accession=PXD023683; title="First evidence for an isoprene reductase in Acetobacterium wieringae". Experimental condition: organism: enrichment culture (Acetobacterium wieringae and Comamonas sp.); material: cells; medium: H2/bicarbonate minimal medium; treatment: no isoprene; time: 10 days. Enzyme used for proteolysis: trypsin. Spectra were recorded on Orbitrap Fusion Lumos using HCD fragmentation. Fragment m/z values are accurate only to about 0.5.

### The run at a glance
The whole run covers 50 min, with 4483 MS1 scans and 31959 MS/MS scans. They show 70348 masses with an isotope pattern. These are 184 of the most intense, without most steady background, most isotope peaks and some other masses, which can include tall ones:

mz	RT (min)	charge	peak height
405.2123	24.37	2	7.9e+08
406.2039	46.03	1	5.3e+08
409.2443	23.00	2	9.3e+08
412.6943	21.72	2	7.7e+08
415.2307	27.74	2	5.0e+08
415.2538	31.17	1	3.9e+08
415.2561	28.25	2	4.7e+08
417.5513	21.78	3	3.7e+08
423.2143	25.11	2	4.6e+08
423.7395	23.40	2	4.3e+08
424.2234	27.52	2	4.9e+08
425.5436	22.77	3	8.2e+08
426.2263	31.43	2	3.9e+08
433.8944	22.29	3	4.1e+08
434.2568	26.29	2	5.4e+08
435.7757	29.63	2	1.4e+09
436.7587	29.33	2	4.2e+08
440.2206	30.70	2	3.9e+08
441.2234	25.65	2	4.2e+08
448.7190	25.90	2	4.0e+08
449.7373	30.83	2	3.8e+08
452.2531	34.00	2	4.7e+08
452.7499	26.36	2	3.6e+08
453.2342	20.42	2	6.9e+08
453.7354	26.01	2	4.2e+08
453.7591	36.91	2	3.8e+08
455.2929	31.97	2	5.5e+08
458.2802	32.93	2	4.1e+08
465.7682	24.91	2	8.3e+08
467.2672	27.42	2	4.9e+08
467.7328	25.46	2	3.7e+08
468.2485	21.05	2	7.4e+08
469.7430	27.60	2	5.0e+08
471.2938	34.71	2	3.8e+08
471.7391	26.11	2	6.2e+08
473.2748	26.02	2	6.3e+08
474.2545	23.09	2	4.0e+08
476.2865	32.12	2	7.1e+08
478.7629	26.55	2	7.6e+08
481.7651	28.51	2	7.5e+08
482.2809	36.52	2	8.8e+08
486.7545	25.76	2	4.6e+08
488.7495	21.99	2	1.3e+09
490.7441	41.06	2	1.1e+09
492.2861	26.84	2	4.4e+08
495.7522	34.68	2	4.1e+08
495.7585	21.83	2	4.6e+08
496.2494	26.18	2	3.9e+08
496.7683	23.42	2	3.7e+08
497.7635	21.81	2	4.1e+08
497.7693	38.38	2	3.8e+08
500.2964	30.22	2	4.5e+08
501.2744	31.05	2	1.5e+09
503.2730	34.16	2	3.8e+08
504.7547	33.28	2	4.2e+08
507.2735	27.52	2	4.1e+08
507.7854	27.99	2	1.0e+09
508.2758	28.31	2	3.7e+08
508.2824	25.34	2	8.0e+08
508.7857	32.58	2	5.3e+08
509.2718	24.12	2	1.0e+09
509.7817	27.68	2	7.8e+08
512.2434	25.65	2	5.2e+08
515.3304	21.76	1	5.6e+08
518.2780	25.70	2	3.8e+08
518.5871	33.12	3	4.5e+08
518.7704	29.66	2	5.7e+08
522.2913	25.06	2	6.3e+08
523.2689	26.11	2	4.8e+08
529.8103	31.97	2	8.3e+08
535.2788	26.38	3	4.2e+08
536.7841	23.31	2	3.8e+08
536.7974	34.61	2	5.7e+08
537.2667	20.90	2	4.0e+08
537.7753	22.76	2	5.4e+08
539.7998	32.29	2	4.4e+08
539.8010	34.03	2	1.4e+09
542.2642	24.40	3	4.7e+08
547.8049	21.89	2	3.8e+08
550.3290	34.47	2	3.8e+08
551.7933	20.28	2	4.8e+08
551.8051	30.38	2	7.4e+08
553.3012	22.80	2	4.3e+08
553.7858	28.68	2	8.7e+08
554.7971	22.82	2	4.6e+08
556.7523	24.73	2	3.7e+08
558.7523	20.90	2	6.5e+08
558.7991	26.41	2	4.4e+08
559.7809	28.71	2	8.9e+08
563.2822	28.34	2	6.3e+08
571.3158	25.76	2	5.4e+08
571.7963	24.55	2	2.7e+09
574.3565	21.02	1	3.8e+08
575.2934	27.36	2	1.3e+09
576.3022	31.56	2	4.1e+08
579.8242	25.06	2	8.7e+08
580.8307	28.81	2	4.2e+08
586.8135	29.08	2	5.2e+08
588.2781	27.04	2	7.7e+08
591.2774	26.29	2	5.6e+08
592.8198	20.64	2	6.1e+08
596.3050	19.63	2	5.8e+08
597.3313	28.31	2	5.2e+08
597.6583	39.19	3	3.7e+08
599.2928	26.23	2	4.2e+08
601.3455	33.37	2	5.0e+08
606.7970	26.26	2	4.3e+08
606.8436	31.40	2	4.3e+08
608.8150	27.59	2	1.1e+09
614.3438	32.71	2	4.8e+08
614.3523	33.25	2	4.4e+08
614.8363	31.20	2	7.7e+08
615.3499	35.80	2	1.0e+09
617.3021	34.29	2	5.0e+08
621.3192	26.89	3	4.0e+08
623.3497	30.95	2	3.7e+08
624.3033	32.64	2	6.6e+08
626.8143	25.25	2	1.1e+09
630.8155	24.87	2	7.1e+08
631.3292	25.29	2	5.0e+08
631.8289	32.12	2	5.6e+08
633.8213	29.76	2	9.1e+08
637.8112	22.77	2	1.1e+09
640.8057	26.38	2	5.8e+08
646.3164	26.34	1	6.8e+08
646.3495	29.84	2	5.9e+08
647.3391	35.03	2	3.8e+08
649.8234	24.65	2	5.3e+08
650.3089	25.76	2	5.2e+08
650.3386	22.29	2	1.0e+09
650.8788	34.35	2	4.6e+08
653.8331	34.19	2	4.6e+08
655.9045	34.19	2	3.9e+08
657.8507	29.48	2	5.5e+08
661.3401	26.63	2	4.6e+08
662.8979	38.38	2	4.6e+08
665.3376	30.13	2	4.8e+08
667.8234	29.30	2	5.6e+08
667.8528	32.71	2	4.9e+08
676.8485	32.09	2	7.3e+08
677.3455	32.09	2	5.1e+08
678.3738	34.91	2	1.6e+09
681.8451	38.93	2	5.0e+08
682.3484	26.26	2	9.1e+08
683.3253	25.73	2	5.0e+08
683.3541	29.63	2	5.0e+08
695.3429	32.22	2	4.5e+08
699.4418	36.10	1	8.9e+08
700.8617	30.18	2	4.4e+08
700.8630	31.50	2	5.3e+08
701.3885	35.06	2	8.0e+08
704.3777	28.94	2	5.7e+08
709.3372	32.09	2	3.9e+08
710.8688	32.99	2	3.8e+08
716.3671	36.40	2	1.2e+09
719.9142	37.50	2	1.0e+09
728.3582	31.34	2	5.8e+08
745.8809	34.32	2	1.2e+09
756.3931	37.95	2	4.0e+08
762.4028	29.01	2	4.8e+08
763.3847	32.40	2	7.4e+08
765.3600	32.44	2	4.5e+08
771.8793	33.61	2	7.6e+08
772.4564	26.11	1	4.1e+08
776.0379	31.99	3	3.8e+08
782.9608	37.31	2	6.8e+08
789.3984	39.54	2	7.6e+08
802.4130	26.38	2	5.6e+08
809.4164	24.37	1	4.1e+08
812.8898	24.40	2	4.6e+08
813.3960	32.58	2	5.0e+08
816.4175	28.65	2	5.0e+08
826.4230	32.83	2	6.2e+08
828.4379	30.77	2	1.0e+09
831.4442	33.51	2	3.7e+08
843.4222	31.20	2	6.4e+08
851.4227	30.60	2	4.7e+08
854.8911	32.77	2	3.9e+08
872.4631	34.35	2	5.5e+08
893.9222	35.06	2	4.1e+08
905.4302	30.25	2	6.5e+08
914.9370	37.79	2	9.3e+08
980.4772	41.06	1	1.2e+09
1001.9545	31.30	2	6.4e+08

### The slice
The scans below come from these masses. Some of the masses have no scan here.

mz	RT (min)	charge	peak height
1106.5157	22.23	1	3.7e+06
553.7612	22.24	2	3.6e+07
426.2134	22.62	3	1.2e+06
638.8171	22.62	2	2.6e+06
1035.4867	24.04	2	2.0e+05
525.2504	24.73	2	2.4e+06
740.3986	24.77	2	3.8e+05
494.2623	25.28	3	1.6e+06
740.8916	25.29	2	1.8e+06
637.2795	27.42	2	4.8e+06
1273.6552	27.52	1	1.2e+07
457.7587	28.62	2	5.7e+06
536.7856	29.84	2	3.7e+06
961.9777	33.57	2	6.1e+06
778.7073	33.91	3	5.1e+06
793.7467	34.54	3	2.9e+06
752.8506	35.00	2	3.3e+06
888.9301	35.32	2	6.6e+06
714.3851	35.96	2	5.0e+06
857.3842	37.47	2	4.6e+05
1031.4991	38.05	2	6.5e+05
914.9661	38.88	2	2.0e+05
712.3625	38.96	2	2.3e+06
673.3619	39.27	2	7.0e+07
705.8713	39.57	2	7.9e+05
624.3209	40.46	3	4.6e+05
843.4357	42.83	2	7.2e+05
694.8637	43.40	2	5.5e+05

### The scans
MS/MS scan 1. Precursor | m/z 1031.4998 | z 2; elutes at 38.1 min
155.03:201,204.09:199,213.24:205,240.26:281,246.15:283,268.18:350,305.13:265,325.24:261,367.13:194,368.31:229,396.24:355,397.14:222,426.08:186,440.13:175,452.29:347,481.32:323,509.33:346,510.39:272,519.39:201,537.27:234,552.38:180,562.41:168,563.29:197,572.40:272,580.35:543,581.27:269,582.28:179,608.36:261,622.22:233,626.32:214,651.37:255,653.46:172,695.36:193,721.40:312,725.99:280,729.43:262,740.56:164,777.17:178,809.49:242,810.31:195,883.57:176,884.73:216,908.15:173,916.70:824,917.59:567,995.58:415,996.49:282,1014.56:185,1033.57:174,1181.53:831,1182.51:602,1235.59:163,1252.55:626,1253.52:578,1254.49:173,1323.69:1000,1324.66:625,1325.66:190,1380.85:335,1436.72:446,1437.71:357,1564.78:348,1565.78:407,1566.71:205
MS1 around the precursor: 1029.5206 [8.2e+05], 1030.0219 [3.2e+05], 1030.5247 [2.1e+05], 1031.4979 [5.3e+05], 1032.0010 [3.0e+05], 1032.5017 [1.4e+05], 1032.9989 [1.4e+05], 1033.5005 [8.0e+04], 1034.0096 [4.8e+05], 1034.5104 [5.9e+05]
Rank 1: ETPGLGALAAGEWNDQFTGK - 99%
Identified fragments:
204.09 y2
213.24 b2-H2O
305.13 y3
367.13 b4-H2O
452.29 y4
537.27 b6-H2O
562.41 y5-H2O
563.29 y5-NH3
580.35 y5
581.27 y5 isotope
608.36 b7-H2O
626.32 b7
653.46 y12-H2O++
695.36 y6
721.40 b8-H2O
809.49 y7
916.70 y18++
995.58 y8
996.49 y8 isotope
1181.53 y10
1182.51 y10 isotope
1235.59 y11-NH3 or b13-H2O
1252.55 y11
1253.52 y11 isotope
1323.69 y12
1324.66 y12 isotope
1436.72 y13
1437.71 y13 isotope
1564.78 y15
1565.78 y15 isotope

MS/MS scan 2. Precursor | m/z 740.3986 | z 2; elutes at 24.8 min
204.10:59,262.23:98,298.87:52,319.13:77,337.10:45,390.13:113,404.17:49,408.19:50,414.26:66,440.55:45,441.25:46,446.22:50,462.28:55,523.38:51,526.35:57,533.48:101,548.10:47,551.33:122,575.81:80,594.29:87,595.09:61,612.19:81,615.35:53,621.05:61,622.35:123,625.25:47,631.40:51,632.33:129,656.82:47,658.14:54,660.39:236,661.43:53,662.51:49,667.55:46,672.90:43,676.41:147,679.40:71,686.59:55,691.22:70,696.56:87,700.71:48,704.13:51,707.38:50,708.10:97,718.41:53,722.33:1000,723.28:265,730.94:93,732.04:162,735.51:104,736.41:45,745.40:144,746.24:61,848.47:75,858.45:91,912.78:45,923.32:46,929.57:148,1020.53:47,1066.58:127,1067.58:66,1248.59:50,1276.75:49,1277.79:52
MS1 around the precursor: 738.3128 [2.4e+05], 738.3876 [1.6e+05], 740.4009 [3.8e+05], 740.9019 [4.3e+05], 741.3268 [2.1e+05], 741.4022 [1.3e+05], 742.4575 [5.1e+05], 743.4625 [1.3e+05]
Rank 1: KGEVHAILGENGAGK - 99%
Identified fragments:
204.10 y2
414.26 b4
446.22 y5
523.38 a5
551.33 b5
594.29 a6 or b12-H2O++
615.35 y7-NH3
622.35 b6
632.33 y7
676.41 y14++
718.41 b7-NH3
735.51 b7
736.41 b7 isotope
745.40 y8
746.24 y8 isotope
848.47 b8
858.45 y9
929.57 y10
1066.58 y11
1067.58 y11 isotope

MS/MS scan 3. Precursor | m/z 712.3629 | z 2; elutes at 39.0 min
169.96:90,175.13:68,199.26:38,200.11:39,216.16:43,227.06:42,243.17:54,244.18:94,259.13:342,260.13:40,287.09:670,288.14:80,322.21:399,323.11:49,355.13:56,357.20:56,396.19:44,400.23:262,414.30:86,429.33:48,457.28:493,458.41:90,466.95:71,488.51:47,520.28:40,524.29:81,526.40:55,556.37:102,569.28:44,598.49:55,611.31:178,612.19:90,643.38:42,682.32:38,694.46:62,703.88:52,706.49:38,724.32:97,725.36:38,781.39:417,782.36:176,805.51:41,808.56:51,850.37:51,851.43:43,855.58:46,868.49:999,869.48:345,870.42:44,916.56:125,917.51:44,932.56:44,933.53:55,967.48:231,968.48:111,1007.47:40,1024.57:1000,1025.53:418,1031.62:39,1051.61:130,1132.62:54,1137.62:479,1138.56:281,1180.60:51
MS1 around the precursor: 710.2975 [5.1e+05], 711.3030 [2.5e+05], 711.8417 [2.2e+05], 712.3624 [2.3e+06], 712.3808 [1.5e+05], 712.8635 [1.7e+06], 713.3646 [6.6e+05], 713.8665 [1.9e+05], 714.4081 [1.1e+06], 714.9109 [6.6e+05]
Rank 1: [+43.0058]-SGVLGVSGISSDFR - 90%
Identified fragments:
169.96 b2-H2O
175.13 y1
259.13 a3
287.09 b3
322.21 y2
400.23 b4
429.33 a5
457.28 b5
458.41 b5 isotope
524.29 y4
556.37 b6
569.28 y11++
611.31 y5
612.19 y5 isotope
643.38 b7
682.32 b8-H2O
724.32 y6
725.36 y6 isotope
781.39 y7
782.36 y7 isotope
850.37 y8-H2O
868.49 y8
869.48 y8 isotope
967.48 y9
968.48 y9 isotope
1007.47 y10-NH3
1024.57 y10
1025.53 y10 isotope
1137.62 y11
1138.56 y11 isotope

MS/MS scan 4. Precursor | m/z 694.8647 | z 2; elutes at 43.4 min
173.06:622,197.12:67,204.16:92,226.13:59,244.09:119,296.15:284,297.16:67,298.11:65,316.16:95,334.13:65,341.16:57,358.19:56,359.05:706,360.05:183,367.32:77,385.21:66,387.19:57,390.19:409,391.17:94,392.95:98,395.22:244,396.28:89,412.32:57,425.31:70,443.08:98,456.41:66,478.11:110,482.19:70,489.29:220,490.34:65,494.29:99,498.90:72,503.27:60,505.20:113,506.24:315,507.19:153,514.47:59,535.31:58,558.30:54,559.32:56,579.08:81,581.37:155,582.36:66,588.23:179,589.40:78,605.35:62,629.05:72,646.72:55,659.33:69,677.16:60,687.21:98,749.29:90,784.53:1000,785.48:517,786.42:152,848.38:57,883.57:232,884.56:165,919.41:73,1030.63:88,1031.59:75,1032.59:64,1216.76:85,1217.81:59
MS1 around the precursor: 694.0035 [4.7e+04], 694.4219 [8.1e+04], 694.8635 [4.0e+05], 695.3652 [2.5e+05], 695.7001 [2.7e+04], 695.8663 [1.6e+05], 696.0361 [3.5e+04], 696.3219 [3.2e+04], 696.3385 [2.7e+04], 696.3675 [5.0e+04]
Rank 1: [+43.0058]-EADFVPVVVWGK - 90%
Identified fragments:
173.06 b1
204.16 y2
226.13 b2-H2O
244.09 b2
341.16 b3-H2O
359.05 b3
360.05 b3 isotope
390.19 y3
391.17 y3 isotope
392.95 y7++
478.11 a4
489.29 y4
490.34 y4 isotope
506.24 b4
588.23 y5 or b5-NH3
605.35 b5
784.53 y7
785.48 y7 isotope
883.57 y8
884.56 y8 isotope
1030.63 y9
1216.76 y11
1217.81 y11 isotope

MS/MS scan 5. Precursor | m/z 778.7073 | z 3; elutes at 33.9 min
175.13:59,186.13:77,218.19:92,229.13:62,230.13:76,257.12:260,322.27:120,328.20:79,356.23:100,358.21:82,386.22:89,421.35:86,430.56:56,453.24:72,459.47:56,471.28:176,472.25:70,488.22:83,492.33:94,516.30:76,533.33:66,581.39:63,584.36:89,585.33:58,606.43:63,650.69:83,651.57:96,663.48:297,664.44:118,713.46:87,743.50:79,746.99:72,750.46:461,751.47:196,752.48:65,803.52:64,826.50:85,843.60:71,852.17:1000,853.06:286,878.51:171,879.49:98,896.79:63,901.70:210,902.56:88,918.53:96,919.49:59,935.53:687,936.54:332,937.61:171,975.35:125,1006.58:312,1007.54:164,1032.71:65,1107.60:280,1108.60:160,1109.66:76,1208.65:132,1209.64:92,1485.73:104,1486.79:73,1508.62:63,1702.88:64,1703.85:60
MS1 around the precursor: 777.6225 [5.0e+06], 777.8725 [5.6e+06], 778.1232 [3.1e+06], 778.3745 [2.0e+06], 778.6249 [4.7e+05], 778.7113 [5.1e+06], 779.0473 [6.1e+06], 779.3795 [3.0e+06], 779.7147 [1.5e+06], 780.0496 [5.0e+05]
Rank 1: VGNDFVPLTDDERETLEADAK - 90%
Identified fragments:
218.19 y2
358.21 a4
386.22 b4 or y4-H2O
581.39 y10++
650.69 y17+++
651.57 b12++
746.99 y13++
803.52 y14++
852.17 y15++
901.70 y16++ or b16++
975.35 y17++
1702.88 y15
1703.85 y15 isotope

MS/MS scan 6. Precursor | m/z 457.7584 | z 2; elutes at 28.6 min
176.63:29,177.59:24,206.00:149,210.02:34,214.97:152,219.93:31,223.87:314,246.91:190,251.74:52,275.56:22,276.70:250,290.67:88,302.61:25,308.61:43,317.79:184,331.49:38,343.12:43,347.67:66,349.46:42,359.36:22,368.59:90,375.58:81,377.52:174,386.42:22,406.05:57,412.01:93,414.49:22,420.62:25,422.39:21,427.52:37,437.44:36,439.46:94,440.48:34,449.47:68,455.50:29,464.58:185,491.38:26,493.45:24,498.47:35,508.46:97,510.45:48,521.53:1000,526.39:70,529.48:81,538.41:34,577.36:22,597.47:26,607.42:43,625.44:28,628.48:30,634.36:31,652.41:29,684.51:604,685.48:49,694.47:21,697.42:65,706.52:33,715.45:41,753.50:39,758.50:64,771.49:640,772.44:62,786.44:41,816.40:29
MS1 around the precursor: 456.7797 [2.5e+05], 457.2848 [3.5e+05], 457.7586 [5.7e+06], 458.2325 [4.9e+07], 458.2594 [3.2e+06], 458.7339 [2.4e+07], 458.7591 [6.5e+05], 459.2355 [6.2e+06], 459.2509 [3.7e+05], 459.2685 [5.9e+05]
Rank 1: no confident match

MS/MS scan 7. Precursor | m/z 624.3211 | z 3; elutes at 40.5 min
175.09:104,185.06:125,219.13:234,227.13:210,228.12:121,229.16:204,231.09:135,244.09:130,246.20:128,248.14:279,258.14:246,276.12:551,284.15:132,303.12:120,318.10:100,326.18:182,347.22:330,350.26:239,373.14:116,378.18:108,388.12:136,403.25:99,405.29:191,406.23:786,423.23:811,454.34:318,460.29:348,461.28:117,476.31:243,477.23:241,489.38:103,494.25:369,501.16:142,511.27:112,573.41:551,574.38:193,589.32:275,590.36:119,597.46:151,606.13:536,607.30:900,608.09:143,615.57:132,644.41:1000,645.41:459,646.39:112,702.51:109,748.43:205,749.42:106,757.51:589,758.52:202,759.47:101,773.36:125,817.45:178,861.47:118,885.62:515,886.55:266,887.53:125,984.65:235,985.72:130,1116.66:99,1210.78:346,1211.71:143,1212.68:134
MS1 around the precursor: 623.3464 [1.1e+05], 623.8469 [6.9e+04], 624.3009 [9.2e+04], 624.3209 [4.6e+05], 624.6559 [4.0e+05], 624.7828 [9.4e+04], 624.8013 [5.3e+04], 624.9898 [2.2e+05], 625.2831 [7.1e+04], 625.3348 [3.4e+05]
Rank 1: no confident match

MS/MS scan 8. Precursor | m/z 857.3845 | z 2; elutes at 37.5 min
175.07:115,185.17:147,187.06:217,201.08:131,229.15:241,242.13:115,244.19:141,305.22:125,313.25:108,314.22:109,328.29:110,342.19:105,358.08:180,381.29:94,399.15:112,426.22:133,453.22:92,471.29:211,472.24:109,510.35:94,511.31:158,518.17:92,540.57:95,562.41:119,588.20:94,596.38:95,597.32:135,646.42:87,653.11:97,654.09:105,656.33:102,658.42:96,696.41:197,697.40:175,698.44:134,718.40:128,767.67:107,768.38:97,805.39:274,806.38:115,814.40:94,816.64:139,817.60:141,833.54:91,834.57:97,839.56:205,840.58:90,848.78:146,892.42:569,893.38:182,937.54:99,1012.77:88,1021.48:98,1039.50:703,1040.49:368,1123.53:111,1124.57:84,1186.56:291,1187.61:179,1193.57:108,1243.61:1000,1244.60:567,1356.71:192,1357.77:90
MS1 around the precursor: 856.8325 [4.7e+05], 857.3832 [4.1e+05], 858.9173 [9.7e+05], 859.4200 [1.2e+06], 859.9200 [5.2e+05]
Rank 1: DAGNLGFFSSGNGWER - 99%
Identified fragments:
175.07 y1
187.06 b2
244.19 b3
358.08 b4
453.22 b5-H2O
471.29 b5
510.35 b6-H2O
511.31 b6-NH3 or y9-H2O++
718.40 y6
805.39 y7
806.38 y7 isotope
892.42 y8
893.38 y8 isotope
1021.48 y9-H2O
1039.50 y9
1040.49 y9 isotope
1186.56 y10
1187.61 y10 isotope
1243.61 y11
1244.60 y11 isotope
1356.71 y12
1357.77 y12 isotope

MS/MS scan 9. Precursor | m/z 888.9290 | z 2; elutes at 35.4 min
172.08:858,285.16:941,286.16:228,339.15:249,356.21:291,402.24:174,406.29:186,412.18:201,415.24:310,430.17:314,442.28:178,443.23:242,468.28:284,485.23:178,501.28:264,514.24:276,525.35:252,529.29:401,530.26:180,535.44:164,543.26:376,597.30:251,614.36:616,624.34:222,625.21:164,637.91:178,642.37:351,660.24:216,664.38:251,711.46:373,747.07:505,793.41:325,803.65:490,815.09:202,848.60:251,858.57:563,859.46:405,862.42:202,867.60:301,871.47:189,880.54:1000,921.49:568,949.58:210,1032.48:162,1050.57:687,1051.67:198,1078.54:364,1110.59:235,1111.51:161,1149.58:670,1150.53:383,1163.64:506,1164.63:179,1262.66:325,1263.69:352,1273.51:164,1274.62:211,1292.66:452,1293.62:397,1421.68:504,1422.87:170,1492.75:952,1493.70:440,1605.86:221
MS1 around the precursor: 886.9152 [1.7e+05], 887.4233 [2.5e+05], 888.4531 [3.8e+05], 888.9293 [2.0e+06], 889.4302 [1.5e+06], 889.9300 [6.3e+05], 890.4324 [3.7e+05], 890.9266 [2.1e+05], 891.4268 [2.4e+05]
Rank 1: DGLEVIAESSDTEALAR isolated at M+1 - 90%
Identified fragments:
412.18 y4-H2O
415.24 b4
430.17 y4
514.24 b5
660.24 y6
862.42 y8
949.58 y9
1078.54 y10
1149.58 y11
1150.53 y11 isotope
1262.66 y12

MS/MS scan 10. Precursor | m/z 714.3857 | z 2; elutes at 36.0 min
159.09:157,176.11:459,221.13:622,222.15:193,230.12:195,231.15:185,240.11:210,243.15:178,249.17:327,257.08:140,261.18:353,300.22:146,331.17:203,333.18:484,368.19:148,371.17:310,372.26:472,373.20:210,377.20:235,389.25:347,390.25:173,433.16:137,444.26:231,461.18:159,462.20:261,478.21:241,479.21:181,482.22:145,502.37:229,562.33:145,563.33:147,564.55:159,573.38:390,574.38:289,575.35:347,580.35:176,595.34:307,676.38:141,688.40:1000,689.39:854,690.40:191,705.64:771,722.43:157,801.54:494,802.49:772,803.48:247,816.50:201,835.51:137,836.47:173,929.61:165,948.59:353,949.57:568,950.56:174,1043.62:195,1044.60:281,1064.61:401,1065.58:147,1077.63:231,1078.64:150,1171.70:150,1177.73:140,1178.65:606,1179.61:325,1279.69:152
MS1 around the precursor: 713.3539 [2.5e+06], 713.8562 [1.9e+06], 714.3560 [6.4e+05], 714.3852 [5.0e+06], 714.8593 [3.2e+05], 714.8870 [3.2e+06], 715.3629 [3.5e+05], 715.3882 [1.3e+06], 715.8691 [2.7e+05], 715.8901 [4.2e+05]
Rank 1: QQQNLQLLEWK - 99%
Identified fragments:
159.09 immonium W
240.11 b2-NH3
257.08 b2
333.18 y2
368.19 b3-NH3
444.26 y3-H2O
462.20 y3
482.22 b4-NH3
575.35 y4
688.40 y5
705.64 parent-H2O++
722.43 b6-H2O
816.50 y6
835.51 b7-H2O
836.47 b7-NH3
929.61 y7
948.59 b8-H2O
1043.62 y8
1077.63 b9-H2O
1078.64 b9-H2O isotope
1171.70 y9

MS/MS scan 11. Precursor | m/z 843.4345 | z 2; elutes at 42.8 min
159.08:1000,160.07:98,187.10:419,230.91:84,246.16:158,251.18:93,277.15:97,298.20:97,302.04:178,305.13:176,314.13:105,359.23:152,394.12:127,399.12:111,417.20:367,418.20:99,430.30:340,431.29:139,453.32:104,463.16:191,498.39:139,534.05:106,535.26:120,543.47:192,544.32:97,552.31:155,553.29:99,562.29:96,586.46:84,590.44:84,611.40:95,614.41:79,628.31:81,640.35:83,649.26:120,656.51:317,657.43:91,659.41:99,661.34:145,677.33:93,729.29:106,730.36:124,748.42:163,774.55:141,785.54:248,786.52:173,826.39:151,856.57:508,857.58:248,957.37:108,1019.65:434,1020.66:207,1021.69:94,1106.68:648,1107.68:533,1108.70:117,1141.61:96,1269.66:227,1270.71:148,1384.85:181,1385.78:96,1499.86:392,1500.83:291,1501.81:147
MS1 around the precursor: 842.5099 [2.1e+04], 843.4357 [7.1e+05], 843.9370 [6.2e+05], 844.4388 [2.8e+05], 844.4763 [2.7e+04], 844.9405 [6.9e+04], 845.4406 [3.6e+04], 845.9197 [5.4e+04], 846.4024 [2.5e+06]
Rank 1: SVDDYSYAELLALVK - 99%
Identified fragments:
159.08 a2
187.10 b2
246.16 y2
302.04 b3
359.23 y3
399.12 b4-H2O
417.20 b4
418.20 b4 isotope
430.30 y4
543.47 y5
552.31 a5
562.29 b5-H2O
649.26 b6-H2O
656.51 y6
657.43 y6 isotope
785.54 y7
856.57 y8
857.58 y8 isotope
1019.65 y9
1020.66 y9 isotope
1106.68 y10
1107.68 y10 isotope
1269.66 y11
1270.71 y11 isotope
1384.85 y12
1385.78 y12 isotope
1499.86 y13
1500.83 y13 isotope

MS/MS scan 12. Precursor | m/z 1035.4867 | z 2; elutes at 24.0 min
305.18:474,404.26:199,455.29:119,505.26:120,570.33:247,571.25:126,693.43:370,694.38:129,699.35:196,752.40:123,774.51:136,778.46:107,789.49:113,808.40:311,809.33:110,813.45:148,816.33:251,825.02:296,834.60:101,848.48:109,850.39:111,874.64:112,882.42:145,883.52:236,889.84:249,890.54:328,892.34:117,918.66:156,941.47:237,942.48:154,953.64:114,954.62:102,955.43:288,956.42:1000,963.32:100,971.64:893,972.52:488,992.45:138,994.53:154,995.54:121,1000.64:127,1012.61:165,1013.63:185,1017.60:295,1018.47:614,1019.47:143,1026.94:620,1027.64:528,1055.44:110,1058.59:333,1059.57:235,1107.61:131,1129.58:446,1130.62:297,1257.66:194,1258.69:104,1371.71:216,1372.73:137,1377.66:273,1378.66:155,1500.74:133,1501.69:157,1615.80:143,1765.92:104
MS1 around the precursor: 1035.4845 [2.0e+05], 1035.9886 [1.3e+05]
Rank 1: KYYDENKASYDTSTVSAK - 99%
Identified fragments:
305.18 y3
404.26 y4
455.29 b3
505.26 y5
570.33 b4
693.43 y7
694.38 y7 isotope
699.35 b5
808.40 y8
809.33 y8 isotope
813.45 b6
883.52 b15++
941.47 b7
942.48 b7 isotope
971.64 y9 or y17++
994.53 b8-H2O
1012.61 b8
1026.94 parent-H2O++
1058.59 y10
1059.57 y10 isotope
1129.58 y11
1130.62 y11 isotope
1257.66 y12
1258.69 y12 isotope
1371.71 y13
1372.73 y13 isotope
1377.66 b11
1378.66 b11 isotope
1500.74 y14
1615.80 y15
1765.92 b15

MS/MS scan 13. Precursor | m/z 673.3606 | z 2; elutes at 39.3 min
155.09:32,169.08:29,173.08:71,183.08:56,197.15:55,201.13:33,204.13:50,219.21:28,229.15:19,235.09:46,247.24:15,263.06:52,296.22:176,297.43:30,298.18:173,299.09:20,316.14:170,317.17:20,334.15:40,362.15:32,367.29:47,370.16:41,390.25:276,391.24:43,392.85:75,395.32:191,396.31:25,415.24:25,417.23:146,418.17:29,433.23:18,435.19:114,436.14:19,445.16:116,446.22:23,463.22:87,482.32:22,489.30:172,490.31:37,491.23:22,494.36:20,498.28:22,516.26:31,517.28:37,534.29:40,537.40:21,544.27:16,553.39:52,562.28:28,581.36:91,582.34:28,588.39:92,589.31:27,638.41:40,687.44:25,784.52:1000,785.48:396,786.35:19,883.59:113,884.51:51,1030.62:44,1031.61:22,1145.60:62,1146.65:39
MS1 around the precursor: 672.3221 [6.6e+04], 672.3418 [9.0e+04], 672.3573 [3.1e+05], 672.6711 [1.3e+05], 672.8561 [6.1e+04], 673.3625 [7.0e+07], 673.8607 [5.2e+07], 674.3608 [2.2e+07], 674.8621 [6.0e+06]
Against scan 4, the neutral mass is about 43.01 Da lighter. The peaks in common include that scan's y2, y3, y4, y7, y7++, y8 and y9. Moved by the same mass: that scan's b2 to 201.13, b3 to 316.14, b4 to 463.22, b5 to 562.28.
Rank 1: EADFVPVVVWGK - 99%
Identified fragments:
173.08 a2
183.08 b2-H2O
201.13 b2
204.13 y2
298.18 b3-H2O
316.14 b3
390.25 y3
391.24 y3 isotope
392.85 y7++
435.19 a4
445.16 b4-H2O
463.22 b4
489.30 y4
490.31 y4 isotope
534.29 a5
544.27 b5-H2O
562.28 b5
588.39 y5
589.31 y5 isotope
687.44 y6
784.52 y7
785.48 y7 isotope
883.59 y8
884.51 y8 isotope
1030.62 y9
1031.61 y9 isotope
1145.60 y10
1146.65 y10 isotope

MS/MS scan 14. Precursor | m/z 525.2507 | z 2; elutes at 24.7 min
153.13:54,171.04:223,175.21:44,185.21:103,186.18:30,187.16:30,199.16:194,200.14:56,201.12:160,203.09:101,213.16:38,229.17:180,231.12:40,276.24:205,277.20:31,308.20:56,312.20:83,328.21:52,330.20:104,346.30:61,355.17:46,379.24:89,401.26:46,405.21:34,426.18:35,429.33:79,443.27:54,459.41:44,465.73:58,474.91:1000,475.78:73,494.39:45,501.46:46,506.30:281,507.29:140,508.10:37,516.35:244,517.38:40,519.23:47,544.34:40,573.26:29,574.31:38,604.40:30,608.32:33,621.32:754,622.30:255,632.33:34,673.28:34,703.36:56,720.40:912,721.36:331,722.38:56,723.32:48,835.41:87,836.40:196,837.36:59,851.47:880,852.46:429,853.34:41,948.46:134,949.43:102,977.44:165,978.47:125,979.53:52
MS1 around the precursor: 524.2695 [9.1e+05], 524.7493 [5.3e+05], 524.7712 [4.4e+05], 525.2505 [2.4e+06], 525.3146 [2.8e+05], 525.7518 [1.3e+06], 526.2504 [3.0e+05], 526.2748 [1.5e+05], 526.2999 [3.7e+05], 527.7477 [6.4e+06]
Rank 1: TPMVDTETR - 99%
Identified fragments:
171.04 a2
175.21 y1
199.16 b2
276.24 y2
312.20 b3-H2O
330.20 b3
401.26 a4
405.21 y3
429.33 b4
474.91 y8++
506.30 y4
516.35 parent-H2O++
544.34 b5
604.40 y5-NH3
621.32 y5
622.30 y5 isotope
703.36 y6-NH3
720.40 y6
721.36 y6 isotope
851.47 y7
852.46 y7 isotope
948.46 y8
949.43 y8 isotope

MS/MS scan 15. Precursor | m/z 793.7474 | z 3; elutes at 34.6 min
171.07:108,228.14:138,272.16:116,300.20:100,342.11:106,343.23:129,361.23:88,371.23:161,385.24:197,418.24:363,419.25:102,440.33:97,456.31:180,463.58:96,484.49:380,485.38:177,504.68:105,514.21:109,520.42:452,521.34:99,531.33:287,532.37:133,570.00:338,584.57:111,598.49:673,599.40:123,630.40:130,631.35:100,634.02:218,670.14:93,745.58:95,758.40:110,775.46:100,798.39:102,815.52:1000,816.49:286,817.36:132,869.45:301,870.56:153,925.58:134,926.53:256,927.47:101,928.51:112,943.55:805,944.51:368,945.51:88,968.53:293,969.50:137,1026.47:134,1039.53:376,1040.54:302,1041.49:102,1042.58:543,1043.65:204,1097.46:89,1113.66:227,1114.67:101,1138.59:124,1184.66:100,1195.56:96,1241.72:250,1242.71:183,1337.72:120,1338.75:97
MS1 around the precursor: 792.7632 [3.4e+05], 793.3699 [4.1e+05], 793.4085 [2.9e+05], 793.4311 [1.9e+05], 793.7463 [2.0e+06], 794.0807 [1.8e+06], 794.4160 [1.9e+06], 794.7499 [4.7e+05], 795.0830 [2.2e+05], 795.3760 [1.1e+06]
Rank 1: KDVNPDEAVAVGAAVQGQVLGGER - 99%
Identified fragments:
343.23 b3
361.23 y3
418.24 y4
419.25 y4 isotope
520.42 b10++
531.33 y5
532.37 y5 isotope
570.00 b11++
598.49 b12++
630.40 y6
634.02 b13++
758.40 y7
798.39 b7
815.52 y8
816.49 y8 isotope
869.45 b8
870.56 b8 isotope
926.53 y9-NH3
927.47 y9-NH3 isotope
943.55 y9
944.51 y9 isotope
968.53 b9
969.50 b9 isotope
1039.53 b10
1040.54 b10 isotope
1042.58 y10
1043.65 y10 isotope
1113.66 y11
1114.67 y11 isotope
1138.59 b11
1184.66 y12
1195.56 b12
1241.72 y13
1242.71 y13 isotope
1337.72 b14
1338.75 b14 isotope

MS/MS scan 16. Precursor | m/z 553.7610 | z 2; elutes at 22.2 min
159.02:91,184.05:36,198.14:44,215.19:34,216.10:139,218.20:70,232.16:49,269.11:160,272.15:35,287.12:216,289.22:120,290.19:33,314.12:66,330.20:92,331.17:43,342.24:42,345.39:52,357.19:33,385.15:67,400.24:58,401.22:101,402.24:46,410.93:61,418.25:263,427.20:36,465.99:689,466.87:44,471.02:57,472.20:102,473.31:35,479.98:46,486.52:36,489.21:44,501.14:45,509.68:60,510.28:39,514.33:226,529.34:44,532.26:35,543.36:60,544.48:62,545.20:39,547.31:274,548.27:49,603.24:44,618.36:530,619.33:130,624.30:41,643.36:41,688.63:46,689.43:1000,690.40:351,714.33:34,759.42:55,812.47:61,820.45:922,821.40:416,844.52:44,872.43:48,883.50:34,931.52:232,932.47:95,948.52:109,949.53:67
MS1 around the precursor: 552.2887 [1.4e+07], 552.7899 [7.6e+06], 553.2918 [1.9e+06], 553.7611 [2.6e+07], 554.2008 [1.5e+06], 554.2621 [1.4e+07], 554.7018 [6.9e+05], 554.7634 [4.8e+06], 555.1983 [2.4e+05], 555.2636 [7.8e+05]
Rank 1: ASQMAAEEAAK - 99%
Identified fragments:
159.02 b2
218.20 y2
269.11 b3-H2O
287.12 b3
289.22 y3
401.22 b4-NH3 or y4-NH3
418.25 b4 or y4
465.99 y9-H2O++
472.20 b5-NH3
473.31 b5-NH3 isotope
489.21 b5
529.34 y5-H2O
532.26 a6
543.36 b6-NH3
547.31 y5
548.27 y5 isotope
618.36 y6
619.33 y6 isotope
689.43 y7
690.40 y7 isotope
820.45 y8
821.40 y8 isotope
872.43 b9-NH3
931.52 y9-NH3
932.47 y9-NH3 isotope
948.52 y9
949.53 y9 isotope

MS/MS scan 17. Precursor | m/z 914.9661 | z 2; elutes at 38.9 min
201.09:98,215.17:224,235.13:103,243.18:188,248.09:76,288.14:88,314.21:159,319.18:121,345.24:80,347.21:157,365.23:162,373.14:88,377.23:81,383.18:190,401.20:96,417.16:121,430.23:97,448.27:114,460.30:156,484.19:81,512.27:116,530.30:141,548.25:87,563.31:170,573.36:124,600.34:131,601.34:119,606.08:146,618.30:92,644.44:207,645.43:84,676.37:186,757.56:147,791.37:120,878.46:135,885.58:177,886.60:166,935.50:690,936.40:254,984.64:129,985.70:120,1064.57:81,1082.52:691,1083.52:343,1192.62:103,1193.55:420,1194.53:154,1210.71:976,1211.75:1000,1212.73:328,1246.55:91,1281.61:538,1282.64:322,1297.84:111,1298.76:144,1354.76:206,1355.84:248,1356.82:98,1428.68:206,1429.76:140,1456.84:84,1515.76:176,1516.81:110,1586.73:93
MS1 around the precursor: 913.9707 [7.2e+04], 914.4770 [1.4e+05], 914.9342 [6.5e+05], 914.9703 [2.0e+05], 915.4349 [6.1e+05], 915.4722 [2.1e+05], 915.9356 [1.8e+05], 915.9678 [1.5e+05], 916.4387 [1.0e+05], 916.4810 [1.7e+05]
Rank 1: AEGDTGSPEVQ[+0.9840]IALLTAR - 90%
Identified fragments:
201.09 b2
345.24 a4
347.21 y3
373.14 b4
460.30 y4
573.36 y5
600.34 b7-H2O
618.30 b7
644.44 y6
645.43 y6 isotope
757.56 y7
886.60 y8
1211.75 y11
1212.73 y11 isotope
1298.76 y12
1355.84 y13
1356.82 y13 isotope
1456.84 y14

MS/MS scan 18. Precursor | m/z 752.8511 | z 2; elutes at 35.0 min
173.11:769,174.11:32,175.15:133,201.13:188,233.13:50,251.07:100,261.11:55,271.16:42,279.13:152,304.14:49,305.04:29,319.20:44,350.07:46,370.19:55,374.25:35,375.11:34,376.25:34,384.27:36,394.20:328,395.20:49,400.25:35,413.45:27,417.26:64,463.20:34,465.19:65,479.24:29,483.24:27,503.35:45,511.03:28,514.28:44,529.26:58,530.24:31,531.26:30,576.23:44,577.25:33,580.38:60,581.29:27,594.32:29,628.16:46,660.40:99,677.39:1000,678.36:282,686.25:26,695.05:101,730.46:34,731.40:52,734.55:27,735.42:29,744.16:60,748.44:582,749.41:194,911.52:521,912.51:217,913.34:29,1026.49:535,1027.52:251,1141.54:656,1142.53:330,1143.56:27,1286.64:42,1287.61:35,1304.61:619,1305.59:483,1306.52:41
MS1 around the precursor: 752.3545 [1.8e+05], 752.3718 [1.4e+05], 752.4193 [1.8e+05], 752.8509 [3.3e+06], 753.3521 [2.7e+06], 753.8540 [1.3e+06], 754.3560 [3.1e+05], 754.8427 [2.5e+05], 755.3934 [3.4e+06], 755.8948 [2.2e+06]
Rank 1: SIYDDYAPYIER - 99%
Identified fragments:
173.11 a2
175.15 y1
201.13 b2
304.14 y2
400.25 y3-NH3
417.26 y3
479.24 b4
576.23 b5-H2O
580.38 y4
581.29 y4 isotope
594.32 b5
660.40 y5-NH3
677.39 y5
678.36 y5 isotope
730.46 y6-H2O
731.40 y6-NH3
748.44 y6
749.41 y6 isotope
911.52 y7
912.51 y7 isotope
1026.49 y8
1027.52 y8 isotope
1141.54 y9
1142.53 y9 isotope
1286.64 y10-H2O
1304.61 y10
1305.59 y10 isotope

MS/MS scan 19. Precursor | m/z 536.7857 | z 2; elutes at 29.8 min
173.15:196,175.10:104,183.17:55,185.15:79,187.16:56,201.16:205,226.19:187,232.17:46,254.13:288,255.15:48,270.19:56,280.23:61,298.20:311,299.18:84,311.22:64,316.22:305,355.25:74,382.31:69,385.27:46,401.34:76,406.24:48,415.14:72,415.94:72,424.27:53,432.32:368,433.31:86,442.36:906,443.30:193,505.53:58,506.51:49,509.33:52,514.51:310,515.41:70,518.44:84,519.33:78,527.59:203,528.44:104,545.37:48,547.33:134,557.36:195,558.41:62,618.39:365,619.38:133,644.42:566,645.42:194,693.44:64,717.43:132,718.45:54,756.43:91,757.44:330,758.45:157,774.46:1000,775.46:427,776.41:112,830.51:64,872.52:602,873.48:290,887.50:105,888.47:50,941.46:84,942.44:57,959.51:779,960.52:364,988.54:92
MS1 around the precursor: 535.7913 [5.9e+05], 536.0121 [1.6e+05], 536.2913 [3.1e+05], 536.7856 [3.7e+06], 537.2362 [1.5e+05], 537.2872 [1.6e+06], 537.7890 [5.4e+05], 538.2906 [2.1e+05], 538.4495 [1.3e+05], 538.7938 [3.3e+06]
Rank 1: ISDLSDPIGR - 99%
Identified fragments:
173.15 a2
175.10 y1
183.17 b2-H2O
201.16 b2
232.17 y2
298.20 b3-H2O
316.22 b3
401.34 a4
424.27 y4-H2O
442.36 y4
443.30 y4 isotope
557.36 y5
558.41 y5 isotope
644.42 y6
645.42 y6 isotope
757.44 y7
758.45 y7 isotope
872.52 y8
873.48 y8 isotope
941.46 y9-H2O
959.51 y9
960.52 y9 isotope

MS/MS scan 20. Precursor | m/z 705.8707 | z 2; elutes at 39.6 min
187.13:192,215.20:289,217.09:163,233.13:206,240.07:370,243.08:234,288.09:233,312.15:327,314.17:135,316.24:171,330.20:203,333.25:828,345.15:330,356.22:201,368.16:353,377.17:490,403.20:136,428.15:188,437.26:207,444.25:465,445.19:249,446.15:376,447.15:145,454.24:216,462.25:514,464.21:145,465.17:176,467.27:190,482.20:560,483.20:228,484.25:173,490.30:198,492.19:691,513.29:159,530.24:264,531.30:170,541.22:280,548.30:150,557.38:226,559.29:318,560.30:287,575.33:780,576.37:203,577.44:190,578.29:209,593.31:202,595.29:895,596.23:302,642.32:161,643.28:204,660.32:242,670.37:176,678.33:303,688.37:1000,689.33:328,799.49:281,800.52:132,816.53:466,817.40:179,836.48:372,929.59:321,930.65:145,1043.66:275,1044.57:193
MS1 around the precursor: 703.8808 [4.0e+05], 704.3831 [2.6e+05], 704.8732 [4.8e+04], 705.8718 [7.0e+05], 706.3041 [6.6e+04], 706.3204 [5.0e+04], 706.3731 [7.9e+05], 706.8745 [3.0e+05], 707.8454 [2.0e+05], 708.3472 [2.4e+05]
Compared with scan 10, this peptide measures about 17.03 Da lighter. The peaks in common include that scan's y2, y3, y4, y5, y6, y7 and y8. Shifted by that mass: that scan's b2 to 240.07.
Rank 1: [-17.0265]-QQQNLQLLEWK - 99%
Identified fragments:
240.07 b2
333.25 y2
368.16 b3
454.24 a4
462.25 y3
464.21 b4-H2O
465.17 b4-NH3
482.20 b4
483.20 b4 isotope
575.33 y4
576.37 y4 isotope
578.29 b5-NH3
595.29 b5
596.23 b5 isotope
670.37 y5-H2O
688.37 y5
689.33 y5 isotope
799.49 y6-NH3
800.52 y6-NH3 isotope
816.53 y6
817.40 y6 isotope
836.48 b7
929.59 y7
930.65 y7 isotope
1043.66 y8
1044.57 y8 isotope

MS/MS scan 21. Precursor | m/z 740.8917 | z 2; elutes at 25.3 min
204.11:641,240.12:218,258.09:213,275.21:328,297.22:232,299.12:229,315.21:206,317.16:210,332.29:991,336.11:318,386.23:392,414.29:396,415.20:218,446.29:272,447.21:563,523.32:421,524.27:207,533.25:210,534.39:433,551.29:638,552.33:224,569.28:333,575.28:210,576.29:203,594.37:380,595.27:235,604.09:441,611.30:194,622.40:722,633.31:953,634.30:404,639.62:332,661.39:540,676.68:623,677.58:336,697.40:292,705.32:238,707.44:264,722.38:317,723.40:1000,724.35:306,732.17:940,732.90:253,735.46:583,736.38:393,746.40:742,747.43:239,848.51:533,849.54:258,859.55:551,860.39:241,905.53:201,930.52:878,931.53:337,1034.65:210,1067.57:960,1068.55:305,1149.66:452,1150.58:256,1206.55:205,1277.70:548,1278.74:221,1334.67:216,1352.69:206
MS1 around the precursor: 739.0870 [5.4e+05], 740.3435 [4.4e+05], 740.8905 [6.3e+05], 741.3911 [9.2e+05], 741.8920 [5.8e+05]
Compared with scan 2, the neutral mass is about 0.99 Da heavier. Shared peaks include that scan's b4, b5, b6, b7, b8 and y2.
Rank 1: KGEVHAILGEN[+0.9840]GAGK - 99%
Identified fragments:
204.11 y2
258.09 y3-NH3
275.21 y3
297.22 b3-H2O
315.21 b3
317.16 y7++
332.29 y4
386.23 a4
414.29 b4
447.21 y5
523.32 a5
533.25 b5-H2O
534.39 y11++ or b5-NH3
551.29 b5
552.33 b5 isotope
576.29 y6
594.37 a6
604.09 b12++
622.40 b6
633.31 y7
634.30 y7 isotope
707.44 a7
732.17 parent-H2O++
735.46 b7
746.40 y8
747.43 y8 isotope
848.51 b8
849.54 b8 isotope
859.55 y9
860.39 y9 isotope
905.53 b9
930.52 y10
931.53 y10 isotope
1034.65 b10
1067.57 y11
1068.55 y11 isotope
1149.66 b11
1150.58 b11 isotope
1206.55 b12
1277.70 b13
1278.74 b13 isotope
1334.67 b14
1352.69 y14

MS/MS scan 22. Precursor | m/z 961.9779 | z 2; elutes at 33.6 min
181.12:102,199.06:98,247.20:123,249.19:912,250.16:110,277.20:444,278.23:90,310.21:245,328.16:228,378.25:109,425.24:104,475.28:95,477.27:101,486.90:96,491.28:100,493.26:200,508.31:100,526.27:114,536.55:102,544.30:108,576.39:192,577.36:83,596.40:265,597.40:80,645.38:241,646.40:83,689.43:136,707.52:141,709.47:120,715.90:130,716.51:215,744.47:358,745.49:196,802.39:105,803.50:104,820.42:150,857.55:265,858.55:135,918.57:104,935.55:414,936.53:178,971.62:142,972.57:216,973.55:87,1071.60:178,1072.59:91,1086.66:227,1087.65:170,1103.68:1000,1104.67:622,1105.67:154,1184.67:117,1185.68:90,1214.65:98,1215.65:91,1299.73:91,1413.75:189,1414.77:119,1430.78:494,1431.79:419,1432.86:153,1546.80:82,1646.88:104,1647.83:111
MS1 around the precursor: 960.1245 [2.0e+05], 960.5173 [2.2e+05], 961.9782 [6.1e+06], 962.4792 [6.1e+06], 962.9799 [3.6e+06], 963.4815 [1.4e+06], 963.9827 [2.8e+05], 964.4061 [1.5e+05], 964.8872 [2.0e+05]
Rank 1: YITDPTEPAPEIHVINN - 99%
Identified fragments:
247.20 y2
249.19 a2
277.20 b2
378.25 b3
475.28 b4-H2O
493.26 b4
596.40 y5
597.40 y5 isotope
709.47 y6
715.90 y13++
802.39 b7-H2O
820.42 b7
935.55 y8
936.53 y8 isotope
1103.68 y10
1104.67 y10 isotope
1214.65 b11
1299.73 a12
1413.75 y13-NH3
1414.77 y13-NH3 isotope
1430.78 y13
1431.79 y13 isotope
1646.88 y15
1647.83 y15 isotope

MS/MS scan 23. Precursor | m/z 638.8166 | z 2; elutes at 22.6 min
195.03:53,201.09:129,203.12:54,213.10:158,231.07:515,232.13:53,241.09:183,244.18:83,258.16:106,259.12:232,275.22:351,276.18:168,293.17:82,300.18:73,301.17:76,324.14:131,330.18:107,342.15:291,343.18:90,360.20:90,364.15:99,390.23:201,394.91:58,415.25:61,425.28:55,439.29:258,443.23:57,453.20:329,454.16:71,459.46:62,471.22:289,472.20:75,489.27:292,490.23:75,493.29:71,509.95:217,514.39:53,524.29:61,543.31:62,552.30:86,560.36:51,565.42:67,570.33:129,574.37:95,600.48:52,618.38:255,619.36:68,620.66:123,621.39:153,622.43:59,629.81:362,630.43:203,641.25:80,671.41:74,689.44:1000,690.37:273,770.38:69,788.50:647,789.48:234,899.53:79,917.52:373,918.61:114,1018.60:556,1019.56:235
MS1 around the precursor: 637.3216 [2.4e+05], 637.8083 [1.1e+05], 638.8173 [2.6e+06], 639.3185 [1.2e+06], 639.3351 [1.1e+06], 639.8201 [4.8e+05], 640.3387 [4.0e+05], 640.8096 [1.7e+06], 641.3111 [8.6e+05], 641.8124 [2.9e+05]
Rank 1: EETEVAEVDKK - 99%
Identified fragments:
231.07 a2
241.09 b2-H2O
258.16 y2-NH3
259.12 b2
275.22 y2
342.15 b3-H2O
360.20 b3
390.23 y3
394.91 y7++
459.46 y8++
471.22 b4-H2O
472.20 b4-H2O isotope
489.27 b4 or y4
509.95 y9++
560.36 a5
570.33 b5-H2O
574.37 y10++
600.48 y5-H2O
618.38 y5
619.36 y5 isotope
629.81 parent-H2O++
641.25 b6-H2O
671.41 y6-H2O
689.44 y6
690.37 y6 isotope
788.50 y7
789.48 y7 isotope
899.53 y8-H2O
917.52 y8
918.61 y8 isotope
1018.60 y9
1019.56 y9 isotope

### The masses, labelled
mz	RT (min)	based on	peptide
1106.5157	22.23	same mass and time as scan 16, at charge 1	ASQMAAEEAAK
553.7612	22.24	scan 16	ASQMAAEEAAK
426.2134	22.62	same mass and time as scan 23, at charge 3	EETEVAEVDKK
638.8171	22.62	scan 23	EETEVAEVDKK
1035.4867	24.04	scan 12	KYYDENKASYDTSTVSAK
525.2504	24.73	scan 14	TPMVDTETR
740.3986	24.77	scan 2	KGEVHAILGENGAGK
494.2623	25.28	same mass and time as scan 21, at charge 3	KGEVHAILGEN[+0.9840]GAGK
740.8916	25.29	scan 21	KGEVHAILGEN[+0.9840]GAGK
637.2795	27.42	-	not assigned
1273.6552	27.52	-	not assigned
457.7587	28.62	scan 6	not assigned
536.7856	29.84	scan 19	ISDLSDPIGR
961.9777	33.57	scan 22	YITDPTEPAPEIHVINN
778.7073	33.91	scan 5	VGNDFVPLTDDERETLEADAK
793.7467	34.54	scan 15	KDVNPDEAVAVGAAVQGQVLGGER
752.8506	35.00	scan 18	SIYDDYAPYIER
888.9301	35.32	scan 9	DGLEVIAESSDTEALAR isolated at M+1
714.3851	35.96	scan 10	QQQNLQLLEWK
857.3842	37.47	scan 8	DAGNLGFFSSGNGWER
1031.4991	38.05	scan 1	ETPGLGALAAGEWNDQFTGK
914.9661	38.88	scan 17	AEGDTGSPEVQ[+0.9840]IALLTAR
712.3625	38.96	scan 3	[+43.0058]-SGVLGVSGISSDFR
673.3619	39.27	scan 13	EADFVPVVVWGK
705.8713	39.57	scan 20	[-17.0265]-QQQNLQLLEWK
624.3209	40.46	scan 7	not assigned
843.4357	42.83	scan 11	SVDDYSYAELLALVK
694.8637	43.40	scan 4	[+43.0058]-EADFVPVVVWGK